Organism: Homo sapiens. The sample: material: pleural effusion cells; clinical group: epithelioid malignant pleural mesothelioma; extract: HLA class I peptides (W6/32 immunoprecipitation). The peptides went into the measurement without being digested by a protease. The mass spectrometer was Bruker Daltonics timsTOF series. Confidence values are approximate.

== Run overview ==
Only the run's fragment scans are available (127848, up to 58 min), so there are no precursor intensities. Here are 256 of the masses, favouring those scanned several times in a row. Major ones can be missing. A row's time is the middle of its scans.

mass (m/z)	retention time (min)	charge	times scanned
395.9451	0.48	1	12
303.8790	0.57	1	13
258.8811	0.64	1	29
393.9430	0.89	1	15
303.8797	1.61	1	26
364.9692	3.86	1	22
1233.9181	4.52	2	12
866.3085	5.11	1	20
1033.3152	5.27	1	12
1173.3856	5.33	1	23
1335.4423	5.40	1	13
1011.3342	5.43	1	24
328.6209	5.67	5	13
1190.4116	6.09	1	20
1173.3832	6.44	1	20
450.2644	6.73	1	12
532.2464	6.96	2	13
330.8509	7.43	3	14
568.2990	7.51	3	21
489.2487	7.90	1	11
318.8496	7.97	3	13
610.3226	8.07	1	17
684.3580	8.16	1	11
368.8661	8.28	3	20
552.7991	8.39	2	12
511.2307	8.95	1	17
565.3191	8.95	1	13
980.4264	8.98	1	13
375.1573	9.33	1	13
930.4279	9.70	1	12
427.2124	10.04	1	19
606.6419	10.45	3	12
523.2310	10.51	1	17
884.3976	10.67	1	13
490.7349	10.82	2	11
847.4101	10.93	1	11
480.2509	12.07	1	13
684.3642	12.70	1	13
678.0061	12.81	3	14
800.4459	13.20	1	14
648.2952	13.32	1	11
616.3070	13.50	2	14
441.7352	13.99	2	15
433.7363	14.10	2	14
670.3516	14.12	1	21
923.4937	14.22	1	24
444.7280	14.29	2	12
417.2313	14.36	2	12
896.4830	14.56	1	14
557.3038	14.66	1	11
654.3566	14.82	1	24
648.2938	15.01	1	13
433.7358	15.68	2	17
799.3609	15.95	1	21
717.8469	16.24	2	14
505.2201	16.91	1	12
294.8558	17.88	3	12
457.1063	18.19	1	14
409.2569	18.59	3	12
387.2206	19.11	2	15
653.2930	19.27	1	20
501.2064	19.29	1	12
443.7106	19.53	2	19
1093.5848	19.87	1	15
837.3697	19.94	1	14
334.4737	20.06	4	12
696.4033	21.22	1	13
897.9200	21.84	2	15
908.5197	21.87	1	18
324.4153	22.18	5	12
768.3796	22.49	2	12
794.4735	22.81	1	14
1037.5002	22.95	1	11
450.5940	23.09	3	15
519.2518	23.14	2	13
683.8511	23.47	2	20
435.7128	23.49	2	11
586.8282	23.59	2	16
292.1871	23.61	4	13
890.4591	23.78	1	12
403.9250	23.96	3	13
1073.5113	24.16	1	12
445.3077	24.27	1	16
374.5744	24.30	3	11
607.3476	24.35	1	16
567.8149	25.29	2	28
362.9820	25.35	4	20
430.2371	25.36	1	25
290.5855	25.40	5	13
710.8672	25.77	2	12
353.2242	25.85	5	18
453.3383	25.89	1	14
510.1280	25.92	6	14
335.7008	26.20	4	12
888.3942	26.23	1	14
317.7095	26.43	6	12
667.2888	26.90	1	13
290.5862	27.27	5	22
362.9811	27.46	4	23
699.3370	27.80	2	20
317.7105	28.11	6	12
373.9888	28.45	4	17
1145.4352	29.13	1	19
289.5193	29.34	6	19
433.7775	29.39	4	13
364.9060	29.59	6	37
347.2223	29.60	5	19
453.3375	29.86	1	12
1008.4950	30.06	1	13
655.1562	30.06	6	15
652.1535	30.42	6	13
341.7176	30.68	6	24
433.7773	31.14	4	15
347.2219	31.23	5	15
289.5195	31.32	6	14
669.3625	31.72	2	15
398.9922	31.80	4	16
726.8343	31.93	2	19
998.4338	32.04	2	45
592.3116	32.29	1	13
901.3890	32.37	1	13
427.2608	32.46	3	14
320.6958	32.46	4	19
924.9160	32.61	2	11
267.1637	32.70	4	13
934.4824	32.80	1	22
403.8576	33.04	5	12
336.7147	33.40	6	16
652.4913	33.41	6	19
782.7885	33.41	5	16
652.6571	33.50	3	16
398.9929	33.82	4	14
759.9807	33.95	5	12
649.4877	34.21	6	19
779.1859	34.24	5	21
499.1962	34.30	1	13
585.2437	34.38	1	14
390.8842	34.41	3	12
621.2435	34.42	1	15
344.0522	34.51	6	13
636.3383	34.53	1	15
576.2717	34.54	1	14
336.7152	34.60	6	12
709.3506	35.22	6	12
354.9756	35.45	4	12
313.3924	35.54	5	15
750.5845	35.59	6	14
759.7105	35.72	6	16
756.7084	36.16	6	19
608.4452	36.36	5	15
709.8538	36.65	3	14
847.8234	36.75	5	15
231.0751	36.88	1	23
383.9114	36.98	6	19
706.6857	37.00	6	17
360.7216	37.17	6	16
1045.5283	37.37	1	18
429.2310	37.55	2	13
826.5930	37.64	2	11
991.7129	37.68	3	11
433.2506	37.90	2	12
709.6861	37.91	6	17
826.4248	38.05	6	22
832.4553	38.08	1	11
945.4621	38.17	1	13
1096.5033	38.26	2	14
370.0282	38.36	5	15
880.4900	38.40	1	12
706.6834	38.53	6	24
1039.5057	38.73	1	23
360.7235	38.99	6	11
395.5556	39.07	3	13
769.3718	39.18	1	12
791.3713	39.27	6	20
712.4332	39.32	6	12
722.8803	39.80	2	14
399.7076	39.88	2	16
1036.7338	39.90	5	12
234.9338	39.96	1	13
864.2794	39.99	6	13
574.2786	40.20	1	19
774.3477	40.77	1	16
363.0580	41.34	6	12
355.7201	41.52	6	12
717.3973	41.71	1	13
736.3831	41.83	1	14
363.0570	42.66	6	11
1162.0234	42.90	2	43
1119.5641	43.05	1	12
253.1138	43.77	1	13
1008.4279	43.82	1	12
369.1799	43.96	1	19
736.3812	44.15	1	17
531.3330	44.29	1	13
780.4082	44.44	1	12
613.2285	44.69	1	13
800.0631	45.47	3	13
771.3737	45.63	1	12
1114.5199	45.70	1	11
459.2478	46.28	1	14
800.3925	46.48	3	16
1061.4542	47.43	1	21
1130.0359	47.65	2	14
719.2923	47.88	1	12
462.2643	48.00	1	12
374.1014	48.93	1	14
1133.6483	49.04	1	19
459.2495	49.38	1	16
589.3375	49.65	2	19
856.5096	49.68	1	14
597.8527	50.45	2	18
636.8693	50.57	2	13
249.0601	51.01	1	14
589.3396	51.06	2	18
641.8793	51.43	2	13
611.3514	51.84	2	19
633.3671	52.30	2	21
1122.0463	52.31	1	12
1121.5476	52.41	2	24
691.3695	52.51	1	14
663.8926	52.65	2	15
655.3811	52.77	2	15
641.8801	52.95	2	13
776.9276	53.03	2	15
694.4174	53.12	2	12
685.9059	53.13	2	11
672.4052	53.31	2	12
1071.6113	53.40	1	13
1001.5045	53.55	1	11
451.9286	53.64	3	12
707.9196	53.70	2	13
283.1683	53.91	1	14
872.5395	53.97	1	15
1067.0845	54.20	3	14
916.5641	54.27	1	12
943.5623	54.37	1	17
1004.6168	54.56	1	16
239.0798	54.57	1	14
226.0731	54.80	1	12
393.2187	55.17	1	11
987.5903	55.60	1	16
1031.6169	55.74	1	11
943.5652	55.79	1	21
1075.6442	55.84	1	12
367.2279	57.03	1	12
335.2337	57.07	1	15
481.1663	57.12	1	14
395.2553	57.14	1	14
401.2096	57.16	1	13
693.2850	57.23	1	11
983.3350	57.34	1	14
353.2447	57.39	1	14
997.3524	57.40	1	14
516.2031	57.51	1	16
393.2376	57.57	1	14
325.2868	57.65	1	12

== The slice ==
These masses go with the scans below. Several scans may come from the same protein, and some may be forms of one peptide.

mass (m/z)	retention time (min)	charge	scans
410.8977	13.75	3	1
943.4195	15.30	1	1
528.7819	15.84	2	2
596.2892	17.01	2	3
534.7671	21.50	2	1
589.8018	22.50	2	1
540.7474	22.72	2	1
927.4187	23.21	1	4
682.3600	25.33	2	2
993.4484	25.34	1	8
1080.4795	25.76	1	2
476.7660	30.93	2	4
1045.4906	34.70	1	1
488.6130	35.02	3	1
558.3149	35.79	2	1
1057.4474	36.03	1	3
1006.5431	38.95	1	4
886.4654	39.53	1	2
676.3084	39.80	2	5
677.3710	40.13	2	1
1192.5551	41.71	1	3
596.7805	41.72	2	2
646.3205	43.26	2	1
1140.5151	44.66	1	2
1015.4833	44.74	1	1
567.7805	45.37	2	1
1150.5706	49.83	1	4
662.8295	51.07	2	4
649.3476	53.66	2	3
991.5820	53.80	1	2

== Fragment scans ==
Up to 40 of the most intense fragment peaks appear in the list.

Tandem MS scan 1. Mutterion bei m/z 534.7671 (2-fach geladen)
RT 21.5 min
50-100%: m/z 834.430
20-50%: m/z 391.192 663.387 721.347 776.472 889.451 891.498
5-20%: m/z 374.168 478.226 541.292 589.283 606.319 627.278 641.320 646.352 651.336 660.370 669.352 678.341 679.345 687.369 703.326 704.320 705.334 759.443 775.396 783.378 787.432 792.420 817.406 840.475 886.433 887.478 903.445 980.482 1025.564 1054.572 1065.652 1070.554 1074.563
Peak annotations:
y3 +PQF: 391.19
y4 +S: 478.23
y5 +K: 606.32
y6 +D: 721.35
y7 +L: 834.43
b6: 678.34
b7 +P: 775.40
b8 +Q: 903.45
y3-NH3: 374.17
y6-NH3: 704.32
y7-NH3: 817.41
b8-NH3: 886.43
y6-NH3 M+1: 705.33
Matches:
1) AYLDKSPQF (99%)

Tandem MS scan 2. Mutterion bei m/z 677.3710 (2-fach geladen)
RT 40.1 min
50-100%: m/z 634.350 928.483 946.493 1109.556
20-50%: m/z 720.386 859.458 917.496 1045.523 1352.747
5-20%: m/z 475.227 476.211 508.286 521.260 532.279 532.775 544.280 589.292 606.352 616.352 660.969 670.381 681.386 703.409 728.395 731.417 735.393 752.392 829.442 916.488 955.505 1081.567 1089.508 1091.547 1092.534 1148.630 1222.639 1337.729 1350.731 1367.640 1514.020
Peak annotations:
y6: 720.39
b6: 634.35
b8 +PQ: 859.46
b9 +S: 946.49
b10 +Y: 1109.56
b11 +L: 1222.64
b9-H2O: 928.48
b10-H2O: 1091.55
b10-NH3: 1092.53
a6: 606.35
a10: 1081.57
internal-PQSY: 476.21
internal-PQSYL: 589.29
Matches:
1) KAGTYLPQSYLI (99%)
Apparently also in the isolation window: FYESTALIQHF, charge 2, m/z 678.33; its peaks: y4 544.28, y6 728.40, y7 829.44, y8 916.49, y9 1045.52

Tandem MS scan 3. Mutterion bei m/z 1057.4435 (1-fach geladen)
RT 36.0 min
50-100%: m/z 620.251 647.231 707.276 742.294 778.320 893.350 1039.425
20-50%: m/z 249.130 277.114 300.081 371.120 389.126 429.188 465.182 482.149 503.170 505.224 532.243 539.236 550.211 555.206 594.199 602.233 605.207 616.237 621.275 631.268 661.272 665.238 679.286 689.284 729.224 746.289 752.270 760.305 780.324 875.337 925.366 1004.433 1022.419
Peak annotations:
b2 +FE: 277.11
b4 +ID: 505.22
b5 +D: 620.25
b6 +S: 707.28
b7 +A: 778.32
y8-NH3: 893.35
b5-H2O: 602.23
b6-H2O: 689.28
b7-H2O: 760.31
b8-NH3: 875.34
a6: 679.29
precursor-H2O: 1039.43
internal-DDSA: 389.13
Matches:
1) FEIDDSANF (99%)

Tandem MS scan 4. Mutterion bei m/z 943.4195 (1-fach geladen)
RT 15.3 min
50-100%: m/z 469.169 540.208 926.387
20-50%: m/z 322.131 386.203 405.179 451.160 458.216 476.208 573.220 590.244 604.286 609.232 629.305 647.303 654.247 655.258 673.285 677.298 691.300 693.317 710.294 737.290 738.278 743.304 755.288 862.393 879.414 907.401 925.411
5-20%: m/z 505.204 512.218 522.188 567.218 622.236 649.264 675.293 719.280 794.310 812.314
Peak annotations:
y7: 693.32
b3 +SYA: 322.13
b4 +M[Oxidation]: 469.17
b5 +A: 540.21
b6 +N: 654.25
b7 +T: 755.29
b8 +G: 812.31
y4-H2O: 386.20
y5-NH3: 458.22
y7-H2O: 675.29
b4-H2O: 451.16
b5-CH4SO: 476.21
b5-H2O: 522.19
b6-CH4SO: 590.24
b7-CH4SO: 691.30
b7-H2O: 737.29
b7-NH3: 738.28
b8-H2O: 794.31
a5: 512.22
precursor-CH4SO: 879.41
precursor-H2O: 925.41
precursor-NH3: 926.39
Matches:
1) SYAM[Oxidation]ANTGI (99%)

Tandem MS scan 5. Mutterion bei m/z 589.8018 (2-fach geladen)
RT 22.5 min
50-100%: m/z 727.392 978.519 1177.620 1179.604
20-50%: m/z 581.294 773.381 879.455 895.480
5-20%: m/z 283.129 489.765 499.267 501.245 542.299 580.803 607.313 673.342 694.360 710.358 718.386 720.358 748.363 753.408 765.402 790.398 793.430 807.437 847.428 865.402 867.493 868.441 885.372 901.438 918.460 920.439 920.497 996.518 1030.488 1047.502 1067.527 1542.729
Peak annotations:
y6: 765.40
y7 +N: 879.46
y8 +V: 978.52
y8++: 489.77
b5: 542.30
b7 +TF: 790.40
b8 +Q: 918.46
b9 +E: 1047.50
y6-NH3: 748.36
b7-NH3: 773.38
b8-NH3: 901.44
b9-NH3: 1030.49
precursor-H2O++: 580.80
precursor-NH3++: 581.29
Matches:
1) AEVNKTFQEL (99%)

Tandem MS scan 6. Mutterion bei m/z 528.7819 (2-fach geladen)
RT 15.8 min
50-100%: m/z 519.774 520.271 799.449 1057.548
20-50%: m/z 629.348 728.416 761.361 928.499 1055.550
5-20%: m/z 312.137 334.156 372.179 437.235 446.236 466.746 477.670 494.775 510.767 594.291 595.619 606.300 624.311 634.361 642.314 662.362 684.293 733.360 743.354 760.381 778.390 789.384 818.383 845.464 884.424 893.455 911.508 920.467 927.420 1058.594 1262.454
Peak annotations:
y5: 629.35
y6 +V: 728.42
y7 +A: 799.45
y8 +E: 928.50
b7: 778.39
b8++ +I: 446.24
b6-NH3: 624.31
b7-H2O: 760.38
b7-NH3: 761.36
b8-H2O++: 437.24
precursor-H2O++: 519.77
precursor-NH3++: 520.27
Matches:
1) QEAVGRHIF (99%)

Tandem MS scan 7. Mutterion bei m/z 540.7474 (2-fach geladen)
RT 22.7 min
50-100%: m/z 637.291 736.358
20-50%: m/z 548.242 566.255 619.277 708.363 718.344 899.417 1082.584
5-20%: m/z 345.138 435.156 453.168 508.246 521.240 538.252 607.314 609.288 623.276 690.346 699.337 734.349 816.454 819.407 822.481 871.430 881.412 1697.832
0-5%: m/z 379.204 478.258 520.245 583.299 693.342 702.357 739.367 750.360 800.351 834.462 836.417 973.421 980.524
Peak annotations:
y2 +YY: 345.14
b4: 453.17
b5 +L: 566.26
b6 +A: 637.29
b7 +V: 736.36
b8 +Y: 899.42
b4-H2O: 435.16
b5-H2O: 548.24
b6-H2O: 619.28
b7-H2O: 718.34
b8-H2O: 881.41
a5: 538.25
a6: 609.29
a7: 708.36
a8: 871.43
internal-GHLA: 379.20
Matches:
1) EEGHLAVYY (99%)

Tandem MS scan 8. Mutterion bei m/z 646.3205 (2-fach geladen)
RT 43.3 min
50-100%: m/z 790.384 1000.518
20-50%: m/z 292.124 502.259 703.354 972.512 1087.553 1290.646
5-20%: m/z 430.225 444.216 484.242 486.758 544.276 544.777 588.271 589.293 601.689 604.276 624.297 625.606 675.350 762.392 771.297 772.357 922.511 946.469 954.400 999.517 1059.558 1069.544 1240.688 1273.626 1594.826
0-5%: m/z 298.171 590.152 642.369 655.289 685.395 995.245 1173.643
Peak annotations:
y2 +SW: 292.12
y4 +PL: 502.26
y5 +S: 589.29
b5: 604.28
b6 +V: 703.35
b7 +S: 790.38
b8++ +P: 444.22
b9 +L: 1000.52
b10 +S: 1087.55
b10++: 544.28
y4-H2O: 484.24
y9-NH3++: 544.78
b7-H2O: 772.36
b10-H2O: 1069.54
a6: 675.35
a7: 762.39
a9: 972.51
a10: 1059.56
internal-SPL: 298.17
Matches:
1) GENRFVSPLSW (99%)

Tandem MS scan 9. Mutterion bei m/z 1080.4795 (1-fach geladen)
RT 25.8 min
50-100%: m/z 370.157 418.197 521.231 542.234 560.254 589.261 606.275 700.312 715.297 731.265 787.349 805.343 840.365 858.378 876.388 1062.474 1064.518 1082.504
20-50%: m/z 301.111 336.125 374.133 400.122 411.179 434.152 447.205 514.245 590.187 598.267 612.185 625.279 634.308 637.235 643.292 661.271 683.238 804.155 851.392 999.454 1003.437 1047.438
Peak annotations:
y5: 521.23
b5: 560.25
b8 +TGS: 805.34
b9 +A: 876.39
b5-H2O: 542.23
b6-H2O: 643.29
b7-H2O: 700.31
b8-H2O: 787.35
b9-H2O: 858.38
precursor-H2O: 1062.47
Matches:
1) SEEITTGSAW (90%)

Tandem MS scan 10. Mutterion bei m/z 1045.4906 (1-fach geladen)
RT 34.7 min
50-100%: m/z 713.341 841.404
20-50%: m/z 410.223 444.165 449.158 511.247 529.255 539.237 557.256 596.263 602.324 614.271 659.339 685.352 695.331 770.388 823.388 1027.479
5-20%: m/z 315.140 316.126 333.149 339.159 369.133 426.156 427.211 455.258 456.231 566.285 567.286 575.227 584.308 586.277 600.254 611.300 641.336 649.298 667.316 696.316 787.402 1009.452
Peak annotations:
y2 +QW: 333.15
y5 +IGV: 602.32
y6 +G: 659.34
y7 +Q: 787.40
b4: 444.17
b5 +I: 557.26
b6 +G: 614.27
b7 +V: 713.34
b8 +Q: 841.40
y2-H2O: 315.14
y7-NH3: 770.39
b4-H2O: 426.16
b5-H2O: 539.24
b6-H2O: 596.26
b7-H2O: 695.33
b7-NH3: 696.32
b8-H2O: 823.39
a5: 529.26
a6: 586.28
a7: 685.35
precursor-H2O: 1027.48
Matches:
1) EEQGIGVQW (99%)

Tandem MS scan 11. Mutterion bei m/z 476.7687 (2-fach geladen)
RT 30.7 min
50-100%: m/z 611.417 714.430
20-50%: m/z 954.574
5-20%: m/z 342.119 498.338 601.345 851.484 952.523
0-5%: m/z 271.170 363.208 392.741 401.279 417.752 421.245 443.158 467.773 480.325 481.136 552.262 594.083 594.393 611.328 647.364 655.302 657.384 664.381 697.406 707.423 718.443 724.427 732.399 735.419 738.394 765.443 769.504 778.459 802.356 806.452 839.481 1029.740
Peak annotations:
y3 +LRI: 401.28
y5 +PI: 611.42
y6 +C: 714.43
y7 +H: 851.48
b3 +THC: 342.12
b5 +PI: 552.26
y2-NH3: 271.17
y5-NH3: 594.39
y6-NH3: 697.41
precursor-H2O++: 467.77
precursor: 952.52
internal-PILR: 480.33
Matches:
1) THCPILRI (85%)

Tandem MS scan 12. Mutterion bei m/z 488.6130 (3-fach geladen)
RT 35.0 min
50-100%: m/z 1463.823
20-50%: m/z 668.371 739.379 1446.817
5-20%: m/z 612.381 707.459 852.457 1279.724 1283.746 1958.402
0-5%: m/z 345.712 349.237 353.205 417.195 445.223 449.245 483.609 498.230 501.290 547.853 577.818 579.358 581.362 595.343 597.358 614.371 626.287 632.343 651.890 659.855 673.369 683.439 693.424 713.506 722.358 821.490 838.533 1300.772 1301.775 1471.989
Peak annotations:
y4: 498.23
y5 +Q: 626.29
y6 +L: 739.38
y7 +L: 852.46
y12++: 668.37
b6: 612.38
b8 +LL: 838.53
b10++ +QK: 547.85
y6-NH3: 722.36
y12-NH3++: 659.86
b6-NH3: 595.34
b7-H2O: 707.46
b8-NH3: 821.49
precursor: 1463.82
internal-QKMG: 445.22
Matches:
1) KGIGQKLLQKMGY (99%)

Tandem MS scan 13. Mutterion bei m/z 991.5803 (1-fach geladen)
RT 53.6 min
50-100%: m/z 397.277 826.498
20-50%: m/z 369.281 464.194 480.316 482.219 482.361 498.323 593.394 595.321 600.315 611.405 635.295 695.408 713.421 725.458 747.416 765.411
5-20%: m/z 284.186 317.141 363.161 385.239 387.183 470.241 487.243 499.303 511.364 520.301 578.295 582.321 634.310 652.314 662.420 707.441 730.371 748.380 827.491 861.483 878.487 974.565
Peak annotations:
y4: 482.22
y6 +GI: 652.31
y7 +L: 765.41
y8 +L: 878.49
b4: 397.28
b6 +IT: 611.41
b7 +N: 725.46
b8 +T: 826.50
y3-H2O: 363.16
y6-H2O: 634.31
y6-NH3: 635.30
y7-NH3: 748.38
b6-H2O: 593.39
b7-H2O: 707.44
a4: 369.28
precursor-NH3: 974.57
internal-TNT: 317.14
internal-LGIT: 385.24
b8 M+1: 827.49
Matches:
1) ILLGITNTF (95%)

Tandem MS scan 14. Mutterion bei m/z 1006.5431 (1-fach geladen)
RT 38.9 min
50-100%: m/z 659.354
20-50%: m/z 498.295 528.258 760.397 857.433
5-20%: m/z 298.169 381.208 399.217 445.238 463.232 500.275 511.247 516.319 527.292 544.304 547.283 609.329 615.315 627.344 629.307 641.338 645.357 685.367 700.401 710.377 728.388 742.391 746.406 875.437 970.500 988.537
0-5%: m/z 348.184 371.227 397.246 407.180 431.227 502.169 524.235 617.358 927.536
Peak annotations:
y4: 463.23
y6 +PV: 659.35
y7 +T: 760.40
b3 +VFT: 348.18
b4 +P: 445.24
b5 +V: 544.30
b6 +T: 645.36
b8 +TE: 875.44
y6-H2O: 641.34
y7-H2O: 742.39
b6-H2O: 627.34
b7-H2O: 728.39
b8-H2O: 857.43
a6: 617.36
internal-TPV: 298.17
internal-TPVT: 399.22
internal-PVTTE: 528.26
Matches:
1) VFTPVTTEI (99%)

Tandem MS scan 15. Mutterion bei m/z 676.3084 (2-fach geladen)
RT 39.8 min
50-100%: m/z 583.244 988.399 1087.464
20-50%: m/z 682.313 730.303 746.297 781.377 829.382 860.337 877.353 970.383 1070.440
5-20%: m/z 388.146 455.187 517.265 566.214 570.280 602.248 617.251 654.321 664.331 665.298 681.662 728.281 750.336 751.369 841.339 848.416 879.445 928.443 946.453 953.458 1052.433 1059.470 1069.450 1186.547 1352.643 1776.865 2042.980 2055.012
Peak annotations:
y8: 946.45
b5: 617.25
b6 +E: 746.30
b7 +N: 860.34
b8 +Q: 988.40
b9 +V: 1087.46
b10 +V: 1186.55
y8-H2O: 928.44
b3-H2O: 388.15
b6-H2O: 728.28
b8-H2O: 970.38
b9-H2O: 1069.45
b9-NH3: 1070.44
a9: 1059.47
internal-PNEN: 455.19
internal-PNENQ: 583.24
internal-PNENQV: 682.31
Matches:
1) EEFPNENQVVF (99%)

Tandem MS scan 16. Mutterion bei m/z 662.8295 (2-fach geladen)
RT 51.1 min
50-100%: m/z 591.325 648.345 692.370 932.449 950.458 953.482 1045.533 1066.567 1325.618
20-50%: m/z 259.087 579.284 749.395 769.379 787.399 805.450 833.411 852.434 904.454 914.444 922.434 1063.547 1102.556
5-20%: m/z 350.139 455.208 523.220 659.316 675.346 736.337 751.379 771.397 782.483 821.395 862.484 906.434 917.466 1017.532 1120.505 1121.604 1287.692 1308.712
Peak annotations:
y6: 852.43
y7 +T: 953.48
y8 +I: 1066.57
b2 +EE: 259.09
b6: 787.40
b7 +Y: 950.46
b8 +L: 1063.55
b4-H2O: 455.21
b6-H2O: 769.38
b7-H2O: 932.45
b8-H2O: 1045.53
b9-H2O: 1102.56
internal-TKWY: 579.28
internal-KWYL: 591.33
Matches:
1) EEITKWYLGW (99%)

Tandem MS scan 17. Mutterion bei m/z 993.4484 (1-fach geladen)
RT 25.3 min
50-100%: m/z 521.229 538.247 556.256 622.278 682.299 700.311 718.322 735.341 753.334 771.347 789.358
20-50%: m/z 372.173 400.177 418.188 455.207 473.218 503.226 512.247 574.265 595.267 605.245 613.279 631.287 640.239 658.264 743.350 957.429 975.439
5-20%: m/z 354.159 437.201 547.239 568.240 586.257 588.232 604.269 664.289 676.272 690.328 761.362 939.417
Compared with scan 9, this peptide measures about 87.03 Da lighter. The peaks in common include scan 9's y5. Shifted by that mass: scan 9's b5 to 473.22 (b4 here), b8 to 718.32 (b7 here), b9 to 789.36 (b8 here).
Peak annotations:
y5: 521.23
y6 +T: 622.28
b3 +EEI: 372.17
b4 +T: 473.22
b5 +T: 574.27
b6 +G: 631.29
b7 +S: 718.32
b8 +A: 789.36
y5-H2O: 503.23
y6-H2O: 604.27
b4-H2O: 455.21
b5-H2O: 556.26
b6-H2O: 613.28
b7-H2O: 700.31
b8-H2O: 771.35
a7: 690.33
a8: 761.36
precursor-H2O: 975.44
Matches:
1) EEITTGSAW (99%)

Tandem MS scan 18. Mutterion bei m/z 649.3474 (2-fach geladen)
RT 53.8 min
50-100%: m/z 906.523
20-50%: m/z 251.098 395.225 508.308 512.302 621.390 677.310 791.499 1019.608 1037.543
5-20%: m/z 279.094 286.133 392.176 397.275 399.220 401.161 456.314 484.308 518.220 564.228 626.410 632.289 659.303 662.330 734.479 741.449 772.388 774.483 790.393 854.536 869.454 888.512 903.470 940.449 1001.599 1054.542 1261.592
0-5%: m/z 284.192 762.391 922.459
Peak annotations:
y3 +KTF: 395.23
y4 +I: 508.31
y5 +L: 621.39
y6 +I: 734.48
y7 +G: 791.50
y8 +D: 906.52
y9 +I: 1019.61
b2 +DY: 279.09
b3 +I: 392.18
b5 +DG: 564.23
b6 +I: 677.31
b7 +L: 790.39
b8 +I: 903.47
y7-NH3: 774.48
y8-H2O: 888.51
y9-H2O: 1001.60
b6-H2O: 659.30
b7-H2O: 772.39
a2: 251.10
a7: 762.39
internal-GIL: 284.19
internal-IDG: 286.13
internal-GILI: 397.28
internal-IDGI: 399.22
internal-LIKT: 456.31
Matches:
1) DYIDGILIKTF (99%)

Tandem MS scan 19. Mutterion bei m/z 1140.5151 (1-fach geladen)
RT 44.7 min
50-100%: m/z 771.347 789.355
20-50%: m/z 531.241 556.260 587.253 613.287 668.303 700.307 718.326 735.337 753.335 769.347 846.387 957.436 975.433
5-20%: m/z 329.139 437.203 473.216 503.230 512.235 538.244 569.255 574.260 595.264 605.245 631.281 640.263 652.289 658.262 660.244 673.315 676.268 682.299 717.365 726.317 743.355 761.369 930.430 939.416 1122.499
Against scan 17, the neutral mass is about 147.07 Da heavier. Shared peaks include that scan's b4, b5, b6, b7 and b8. Moved by the same mass: that scan's y5 to 668.30 (y6 here), y6 to 769.35 (y7 here).
Peak annotations:
y6: 668.30
y7 +T: 769.35
b4: 473.22
b5 +T: 574.26
b6 +G: 631.28
b7 +S: 718.33
b8 +A: 789.36
b9 +W: 975.43
b5-H2O: 556.26
b6-H2O: 613.29
b7-H2O: 700.31
b8-H2O: 771.35
b9-H2O: 957.44
a8: 761.37
precursor-H2O: 1122.50
Matches:
1) EEITTGSAWF (99%)

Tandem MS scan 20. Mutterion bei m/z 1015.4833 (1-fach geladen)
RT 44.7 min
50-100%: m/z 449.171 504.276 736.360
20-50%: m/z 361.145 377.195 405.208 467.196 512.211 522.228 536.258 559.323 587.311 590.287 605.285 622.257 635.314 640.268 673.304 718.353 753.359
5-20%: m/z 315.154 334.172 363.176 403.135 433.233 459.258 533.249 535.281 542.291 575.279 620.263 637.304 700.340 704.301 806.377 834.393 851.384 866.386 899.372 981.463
Peak annotations:
y4: 512.21
y6 +GA: 640.27
b5: 504.28
b6 +M: 635.31
b7 +T: 736.36
y6-H2O: 622.26
b7-H2O: 718.35
internal-YLG: 334.17
internal-GAMT: 361.15
internal-YLGA: 405.21
Matches:
1) VYLGAMTNF (99%)

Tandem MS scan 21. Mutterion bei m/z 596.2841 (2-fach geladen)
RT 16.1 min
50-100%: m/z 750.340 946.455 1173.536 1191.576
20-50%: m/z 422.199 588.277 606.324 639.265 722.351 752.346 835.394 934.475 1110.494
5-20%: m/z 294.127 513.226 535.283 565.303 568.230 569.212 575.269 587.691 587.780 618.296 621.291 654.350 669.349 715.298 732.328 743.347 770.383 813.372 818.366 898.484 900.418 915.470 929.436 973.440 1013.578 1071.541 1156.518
Peak annotations:
y3 +KQM[Oxidation]: 422.20
y4 +I: 535.28
y5 +A: 606.32
y7 +ND: 835.39
y8 +V: 934.48
b7: 770.38
b8 +K: 898.48
y7-NH3: 818.37
b5-H2O: 568.23
b5-NH3: 569.21
b6-H2O: 639.27
b7-H2O: 752.35
precursor-NH3++: 587.78
precursor: 1191.58
Matches:
1) QEVNDAIKQM[Oxidation] (99%)

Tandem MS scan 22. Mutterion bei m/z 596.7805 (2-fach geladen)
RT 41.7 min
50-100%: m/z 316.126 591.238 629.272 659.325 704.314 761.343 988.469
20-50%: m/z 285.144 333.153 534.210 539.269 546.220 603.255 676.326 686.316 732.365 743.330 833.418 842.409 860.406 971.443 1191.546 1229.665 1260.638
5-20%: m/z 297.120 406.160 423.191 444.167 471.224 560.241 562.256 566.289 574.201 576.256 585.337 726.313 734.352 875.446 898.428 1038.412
Against scan 10, the neutral mass is about 147.06 Da heavier. The peaks in common include that scan's y2. Moved by the same mass: that scan's b4 to 591.24 (b5 here), b5 to 704.31 (b6 here), b6 to 761.34 (b7 here), b7 to 860.41 (b8 here), b8 to 988.47 (b9 here).
Peak annotations:
y2 +QW: 333.15
b3 +FEE: 406.16
b4 +Q: 534.21
b5 +G: 591.24
b6 +I: 704.31
b7 +G: 761.34
b8 +V: 860.41
b9 +Q: 988.47
y2-NH3: 316.13
y4-H2O: 471.22
y8-H2O: 898.43
b5-NH3: 574.20
b6-H2O: 686.32
b7-H2O: 743.33
b8-H2O: 842.41
b9-NH3: 971.44
a6: 676.33
internal-EEQG: 444.17
Matches:
1) FEEQGIGVQW (99%)

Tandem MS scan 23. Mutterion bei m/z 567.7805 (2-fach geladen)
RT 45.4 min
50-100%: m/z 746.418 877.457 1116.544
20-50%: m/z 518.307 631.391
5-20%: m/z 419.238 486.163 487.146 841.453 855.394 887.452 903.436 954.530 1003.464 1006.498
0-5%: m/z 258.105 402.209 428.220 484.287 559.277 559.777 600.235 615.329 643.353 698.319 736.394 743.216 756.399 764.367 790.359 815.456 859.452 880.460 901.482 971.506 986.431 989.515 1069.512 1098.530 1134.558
Peak annotations:
y3 +RML: 419.24
y4 +V: 518.31
y5 +L: 631.39
y6 +D: 746.42
y7 +M: 877.46
y8 +E: 1006.50
b2 +QE: 258.11
b8: 1003.46
y3-NH3: 402.21
y7-H2O: 859.45
b4-H2O: 486.16
b4-NH3: 487.15
b5-NH3: 600.24
b6-H2O: 698.32
b7-NH3: 855.39
b8-NH3: 986.43
precursor: 1134.56
internal-DLVR: 484.29
Matches:
1) QEMDLVRML (99%)

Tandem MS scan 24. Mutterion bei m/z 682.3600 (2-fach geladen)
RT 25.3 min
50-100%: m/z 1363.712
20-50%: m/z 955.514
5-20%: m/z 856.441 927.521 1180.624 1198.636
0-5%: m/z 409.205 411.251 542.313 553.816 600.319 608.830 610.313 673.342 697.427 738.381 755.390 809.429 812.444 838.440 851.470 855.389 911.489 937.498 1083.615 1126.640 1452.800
Peak annotations:
y3 +KDF: 409.21
b6: 755.39
b7 +T: 856.44
b8 +V: 955.51
b9 +K: 1083.62
b9++: 542.31
b10 +D: 1198.64
y10-H2O++: 608.83
b6-NH3: 738.38
b7-H2O: 838.44
b8-H2O: 937.50
b10-H2O: 1180.62
a8: 927.52
precursor-H2O++: 673.34
precursor: 1363.71
Matches:
1) EEIRNLTVKDF (99%)

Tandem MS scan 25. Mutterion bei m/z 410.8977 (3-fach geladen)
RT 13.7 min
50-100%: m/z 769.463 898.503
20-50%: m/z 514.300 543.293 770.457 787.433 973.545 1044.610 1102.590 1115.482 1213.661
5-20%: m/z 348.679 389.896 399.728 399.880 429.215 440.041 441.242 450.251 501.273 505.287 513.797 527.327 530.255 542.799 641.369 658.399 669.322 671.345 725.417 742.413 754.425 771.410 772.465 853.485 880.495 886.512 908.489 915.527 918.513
Peak annotations:
y6: 772.47
y7 +N: 886.51
y8 +S: 973.55
y9 +E: 1102.59
b5: 530.26
b8 +RIV: 898.50
b9++ +K: 513.80
y4-H2O: 527.33
y9-H2O++: 542.80
y9-NH3++: 543.29
b6-NH3: 669.32
b8-H2O: 880.50
b8-NH3++: 441.24
b9-NH3++: 505.29
internal-SNAR: 429.22
Matches:
1) KESNARIVKW (99%)

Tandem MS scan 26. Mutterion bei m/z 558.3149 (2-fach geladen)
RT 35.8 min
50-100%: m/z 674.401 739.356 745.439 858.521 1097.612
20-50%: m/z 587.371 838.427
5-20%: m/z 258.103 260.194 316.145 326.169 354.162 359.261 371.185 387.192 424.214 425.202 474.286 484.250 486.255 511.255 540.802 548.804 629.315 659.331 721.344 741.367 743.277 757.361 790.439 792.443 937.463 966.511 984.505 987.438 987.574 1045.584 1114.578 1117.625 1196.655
Peak annotations:
y2 +KI: 260.19
y3 +V: 359.26
y4 +D: 474.29
y5 +L: 587.37
y6 +S: 674.40
y7 +A: 745.44
y8 +I: 858.52
y9 +E: 987.57
b2 +QE: 258.10
b3 +I: 371.19
b7: 757.36
b3-NH3: 354.16
b4-H2O: 424.21
b4-NH3: 425.20
b7-H2O: 739.36
b8-H2O: 838.43
b9-H2O: 966.51
b9-NH3++: 484.25
internal-SLD: 316.15
Matches:
1) QEIASLDVKI (99%)

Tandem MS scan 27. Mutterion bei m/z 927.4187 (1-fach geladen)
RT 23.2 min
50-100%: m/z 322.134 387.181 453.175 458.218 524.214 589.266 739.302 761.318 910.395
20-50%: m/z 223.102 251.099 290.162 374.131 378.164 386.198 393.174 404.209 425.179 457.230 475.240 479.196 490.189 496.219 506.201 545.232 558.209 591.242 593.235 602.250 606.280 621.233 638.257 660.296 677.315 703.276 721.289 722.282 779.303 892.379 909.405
Against scan 4, this peptide measures about 16.00 Da lighter. The peaks in common include scan 4's b3. Shifted by that mass: scan 4's b4 to 453.18, b5 to 524.21, b6 to 638.26, b7 to 739.30, y7 to 677.32.
Peak annotations:
y3 +TGI: 290.16
y4 +N: 404.21
y5 +A: 475.24
y6 +M: 606.28
y7 +A: 677.32
b2 +SY: 251.10
b3 +A: 322.13
b4 +M: 453.18
b5 +A: 524.21
b6 +N: 638.26
b7 +T: 739.30
y4-H2O: 386.20
y4-NH3: 387.18
y5-H2O: 457.23
y5-NH3: 458.22
y6-NH3: 589.27
y7-NH3: 660.30
b5-H2O: 506.20
b6-NH3: 621.23
b7-H2O: 721.29
b7-NH3: 722.28
b8-NH3: 779.30
a2: 223.10
a4: 425.18
a5: 496.22
precursor-H2O: 909.41
precursor-NH3: 910.40
Matches:
1) SYAMANTGI (99%)

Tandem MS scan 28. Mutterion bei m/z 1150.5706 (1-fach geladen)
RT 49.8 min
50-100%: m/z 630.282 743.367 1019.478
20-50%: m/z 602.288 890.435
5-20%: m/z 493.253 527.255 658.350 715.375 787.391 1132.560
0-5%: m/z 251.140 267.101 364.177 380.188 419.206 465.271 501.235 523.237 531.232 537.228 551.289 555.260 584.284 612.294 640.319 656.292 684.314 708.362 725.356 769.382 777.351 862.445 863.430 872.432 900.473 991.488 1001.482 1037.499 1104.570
Peak annotations:
y5: 658.35
y6 +E: 787.39
y7 +I: 900.47
b5: 630.28
b6 +I: 743.37
b7 +F: 890.44
b8 +E: 1019.48
y6-H2O: 769.38
b6-H2O: 725.36
b7-H2O: 872.43
a5: 602.29
a6: 715.38
a7: 862.45
a8: 991.49
precursor-H2O: 1132.56
internal-IEH: 380.19
internal-EHIF: 527.26
Matches:
1) SYIEHIFEI (99%)

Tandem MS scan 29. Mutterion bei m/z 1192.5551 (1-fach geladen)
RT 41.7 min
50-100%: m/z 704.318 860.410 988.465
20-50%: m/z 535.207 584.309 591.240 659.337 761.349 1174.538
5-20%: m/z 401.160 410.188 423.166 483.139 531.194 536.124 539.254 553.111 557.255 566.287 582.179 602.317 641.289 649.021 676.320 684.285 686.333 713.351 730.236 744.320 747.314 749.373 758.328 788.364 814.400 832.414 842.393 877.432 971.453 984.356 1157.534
The same neutral mass as scan 22, at another charge and at about the same time. The peaks in common include scan 22's b5, b6, b7, b8 and b9.
Peak annotations:
y5: 602.32
y6 +G: 659.34
b5: 591.24
b6 +I: 704.32
b7 +G: 761.35
b8 +V: 860.41
b9 +Q: 988.47
b6-H2O: 686.33
b7-NH3: 744.32
b8-H2O: 842.39
b9-NH3: 971.45
a6: 676.32
a8: 832.41
precursor-H2O: 1174.54
Matches:
1) FEEQGIGVQW (99%)

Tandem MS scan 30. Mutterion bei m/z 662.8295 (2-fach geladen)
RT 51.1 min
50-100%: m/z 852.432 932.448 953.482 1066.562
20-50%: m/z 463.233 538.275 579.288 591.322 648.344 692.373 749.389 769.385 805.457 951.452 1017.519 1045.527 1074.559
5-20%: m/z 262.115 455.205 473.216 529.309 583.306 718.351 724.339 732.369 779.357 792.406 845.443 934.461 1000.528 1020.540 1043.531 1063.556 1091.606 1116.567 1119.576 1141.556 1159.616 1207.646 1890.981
The same precursor as scan 16 and at about the same time. Recurring here: that scan's b8, y6, y7 and y8.
Peak annotations:
y2 +GW: 262.12
y5 +WYL: 724.34
y6 +K: 852.43
y7 +T: 953.48
y8 +I: 1066.56
b4: 473.22
b8: 1063.56
b4-H2O: 455.21
b5-H2O: 583.31
b6-H2O: 769.39
b7-H2O: 932.45
b8-H2O: 1045.53
internal-WYL: 463.23
internal-ITKW: 529.31
internal-TKWY: 579.29
internal-KWYL: 591.32
Matches:
1) EEITKWYLGW (99%)

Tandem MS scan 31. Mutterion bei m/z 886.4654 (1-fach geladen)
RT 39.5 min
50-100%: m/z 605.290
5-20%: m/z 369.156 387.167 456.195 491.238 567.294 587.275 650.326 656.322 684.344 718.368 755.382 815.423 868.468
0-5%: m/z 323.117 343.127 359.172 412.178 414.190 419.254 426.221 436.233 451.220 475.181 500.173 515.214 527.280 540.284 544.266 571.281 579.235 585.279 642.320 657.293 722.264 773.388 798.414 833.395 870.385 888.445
Peak annotations:
y4: 451.22
y6 +PG: 605.29
y7 +L: 718.37
y8 +P: 815.42
b6: 567.29
b8 +TS: 755.38
y6-H2O: 587.28
b7-H2O: 650.33
precursor-H2O: 868.47
internal-PGMT: 387.17
Matches:
1) APLPGMTSL (99%)

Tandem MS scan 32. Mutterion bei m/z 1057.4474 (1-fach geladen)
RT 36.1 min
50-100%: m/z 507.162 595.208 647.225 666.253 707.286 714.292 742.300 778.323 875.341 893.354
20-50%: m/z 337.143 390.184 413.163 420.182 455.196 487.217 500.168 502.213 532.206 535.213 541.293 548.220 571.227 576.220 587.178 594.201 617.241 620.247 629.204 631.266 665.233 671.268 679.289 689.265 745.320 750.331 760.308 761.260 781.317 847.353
Same precursor as scan 3 and at about the same time. The peaks in common include scan 3's b5, b6 and b7.
Peak annotations:
y7: 781.32
b5: 620.25
b6 +S: 707.29
b7 +A: 778.32
y4-H2O: 420.18
y5-H2O: 535.21
y8-NH3: 893.35
b4-H2O: 487.22
b6-H2O: 689.27
b7-H2O: 760.31
b8-NH3: 875.34
a6: 679.29
a7: 750.33
Matches:
1) FEIDDSANF (99%)

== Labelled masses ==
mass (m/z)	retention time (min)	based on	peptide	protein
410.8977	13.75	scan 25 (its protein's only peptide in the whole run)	KESNARIVKW	LEO1 (rests on one peptide)
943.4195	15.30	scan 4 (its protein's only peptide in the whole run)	SYAM[Oxidation]ANTGI	SLC38A2 (or a close relative) (rests on one peptide)
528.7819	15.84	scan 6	QEAVGRHIF	SMARCD2
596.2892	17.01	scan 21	QEVNDAIKQM[Oxidation]	ABCA1
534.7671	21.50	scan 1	AYLDKSPQF	DHX29
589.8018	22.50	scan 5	AEVNKTFQEL	ABCA1
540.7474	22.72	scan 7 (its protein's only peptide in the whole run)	EEGHLAVYY	ERLIN1 (rests on one peptide)
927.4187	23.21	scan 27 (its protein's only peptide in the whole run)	SYAMANTGI	SLC38A2 (or a close relative) (rests on one peptide)
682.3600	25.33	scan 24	EEIRNLTVKDF	NFYC
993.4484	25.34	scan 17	EEITTGSAW	PEA15
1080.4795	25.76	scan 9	SEEITTGSAW	PEA15
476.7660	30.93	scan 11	THCPILRI	DHX29
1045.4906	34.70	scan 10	EEQGIGVQW	ABCA1
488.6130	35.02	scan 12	KGIGQKLLQKMGY	TFIP11
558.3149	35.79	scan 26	QEIASLDVKI	SMARCD2
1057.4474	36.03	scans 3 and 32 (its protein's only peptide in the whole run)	FEIDDSANF	EMC10 (rests on one peptide)
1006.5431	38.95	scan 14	VFTPVTTEI	ERP44
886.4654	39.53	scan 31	APLPGMTSL	NFYC
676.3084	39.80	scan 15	EEFPNENQVVF	ERP44
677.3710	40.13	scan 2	KAGTYLPQSYLI	ITM2B
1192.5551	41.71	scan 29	FEEQGIGVQW	ABCA1
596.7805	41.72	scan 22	FEEQGIGVQW	ABCA1
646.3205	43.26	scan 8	GENRFVSPLSW	ABCA1
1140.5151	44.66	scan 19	EEITTGSAWF	PEA15
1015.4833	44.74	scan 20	VYLGAMTNF	ERP44
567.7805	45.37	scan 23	QEMDLVRML	ABCA1
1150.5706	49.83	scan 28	SYIEHIFEI	PEA15
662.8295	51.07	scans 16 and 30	EEITKWYLGW	TFIP11
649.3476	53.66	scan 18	DYIDGILIKTF	WDR75
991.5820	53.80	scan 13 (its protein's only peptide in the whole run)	ILLGITNTF	SLC17A5 (rests on one peptide)

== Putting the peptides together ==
- Scans 1 and 11: 2 peptides of ATP-dependent RNA helicase DHX29 (DHX29, Q7Z478). These scans cover residues 747-754 and 855-863 of its 1369 residues.
- Scans 5, 8, 10, 21, 22, 23 and 29: 6 peptides of Phospholipid-transporting ATPase ABCA1 (ABCA1, O95477). These scans cover residues 397-406, 431-439, 797-806, 1549-1558 and 1836-1846 of its 2261 residues.
- Scans 6 and 26: 2 peptides of SWI/SNF-related matrix-associated actin-dependent regulator of chromatin subfamily D member 2 (SMARCD2, Q92925). These scans cover residues 431-440 and 504-512 of its 531 residues.
- Scans 9, 17, 19 and 28: 4 peptides of Astrocytic phosphoprotein PEA-15 (PEA15, Q15121). These scans cover residues 36-46 and 61-69 of its 130 residues.
- Scans 12, 16 and 30: 2 peptides of Tuftelin-interacting protein 11 (TFIP11, Q9UBB9). These scans cover residues 150-162 and 677-686 of its 837 residues.
- Scans 14, 15 and 20: 3 peptides of Endoplasmic reticulum resident protein 44 (ERP44, Q9BS26). These scans cover residues 23-31, 77-87 and 222-230 of its 406 residues.
- Scans 24 and 31: 2 peptides of Nuclear transcription factor Y subunit gamma (NFYC, Q13952). These scans cover residues 28-38 and 404-412 of its 458 residues.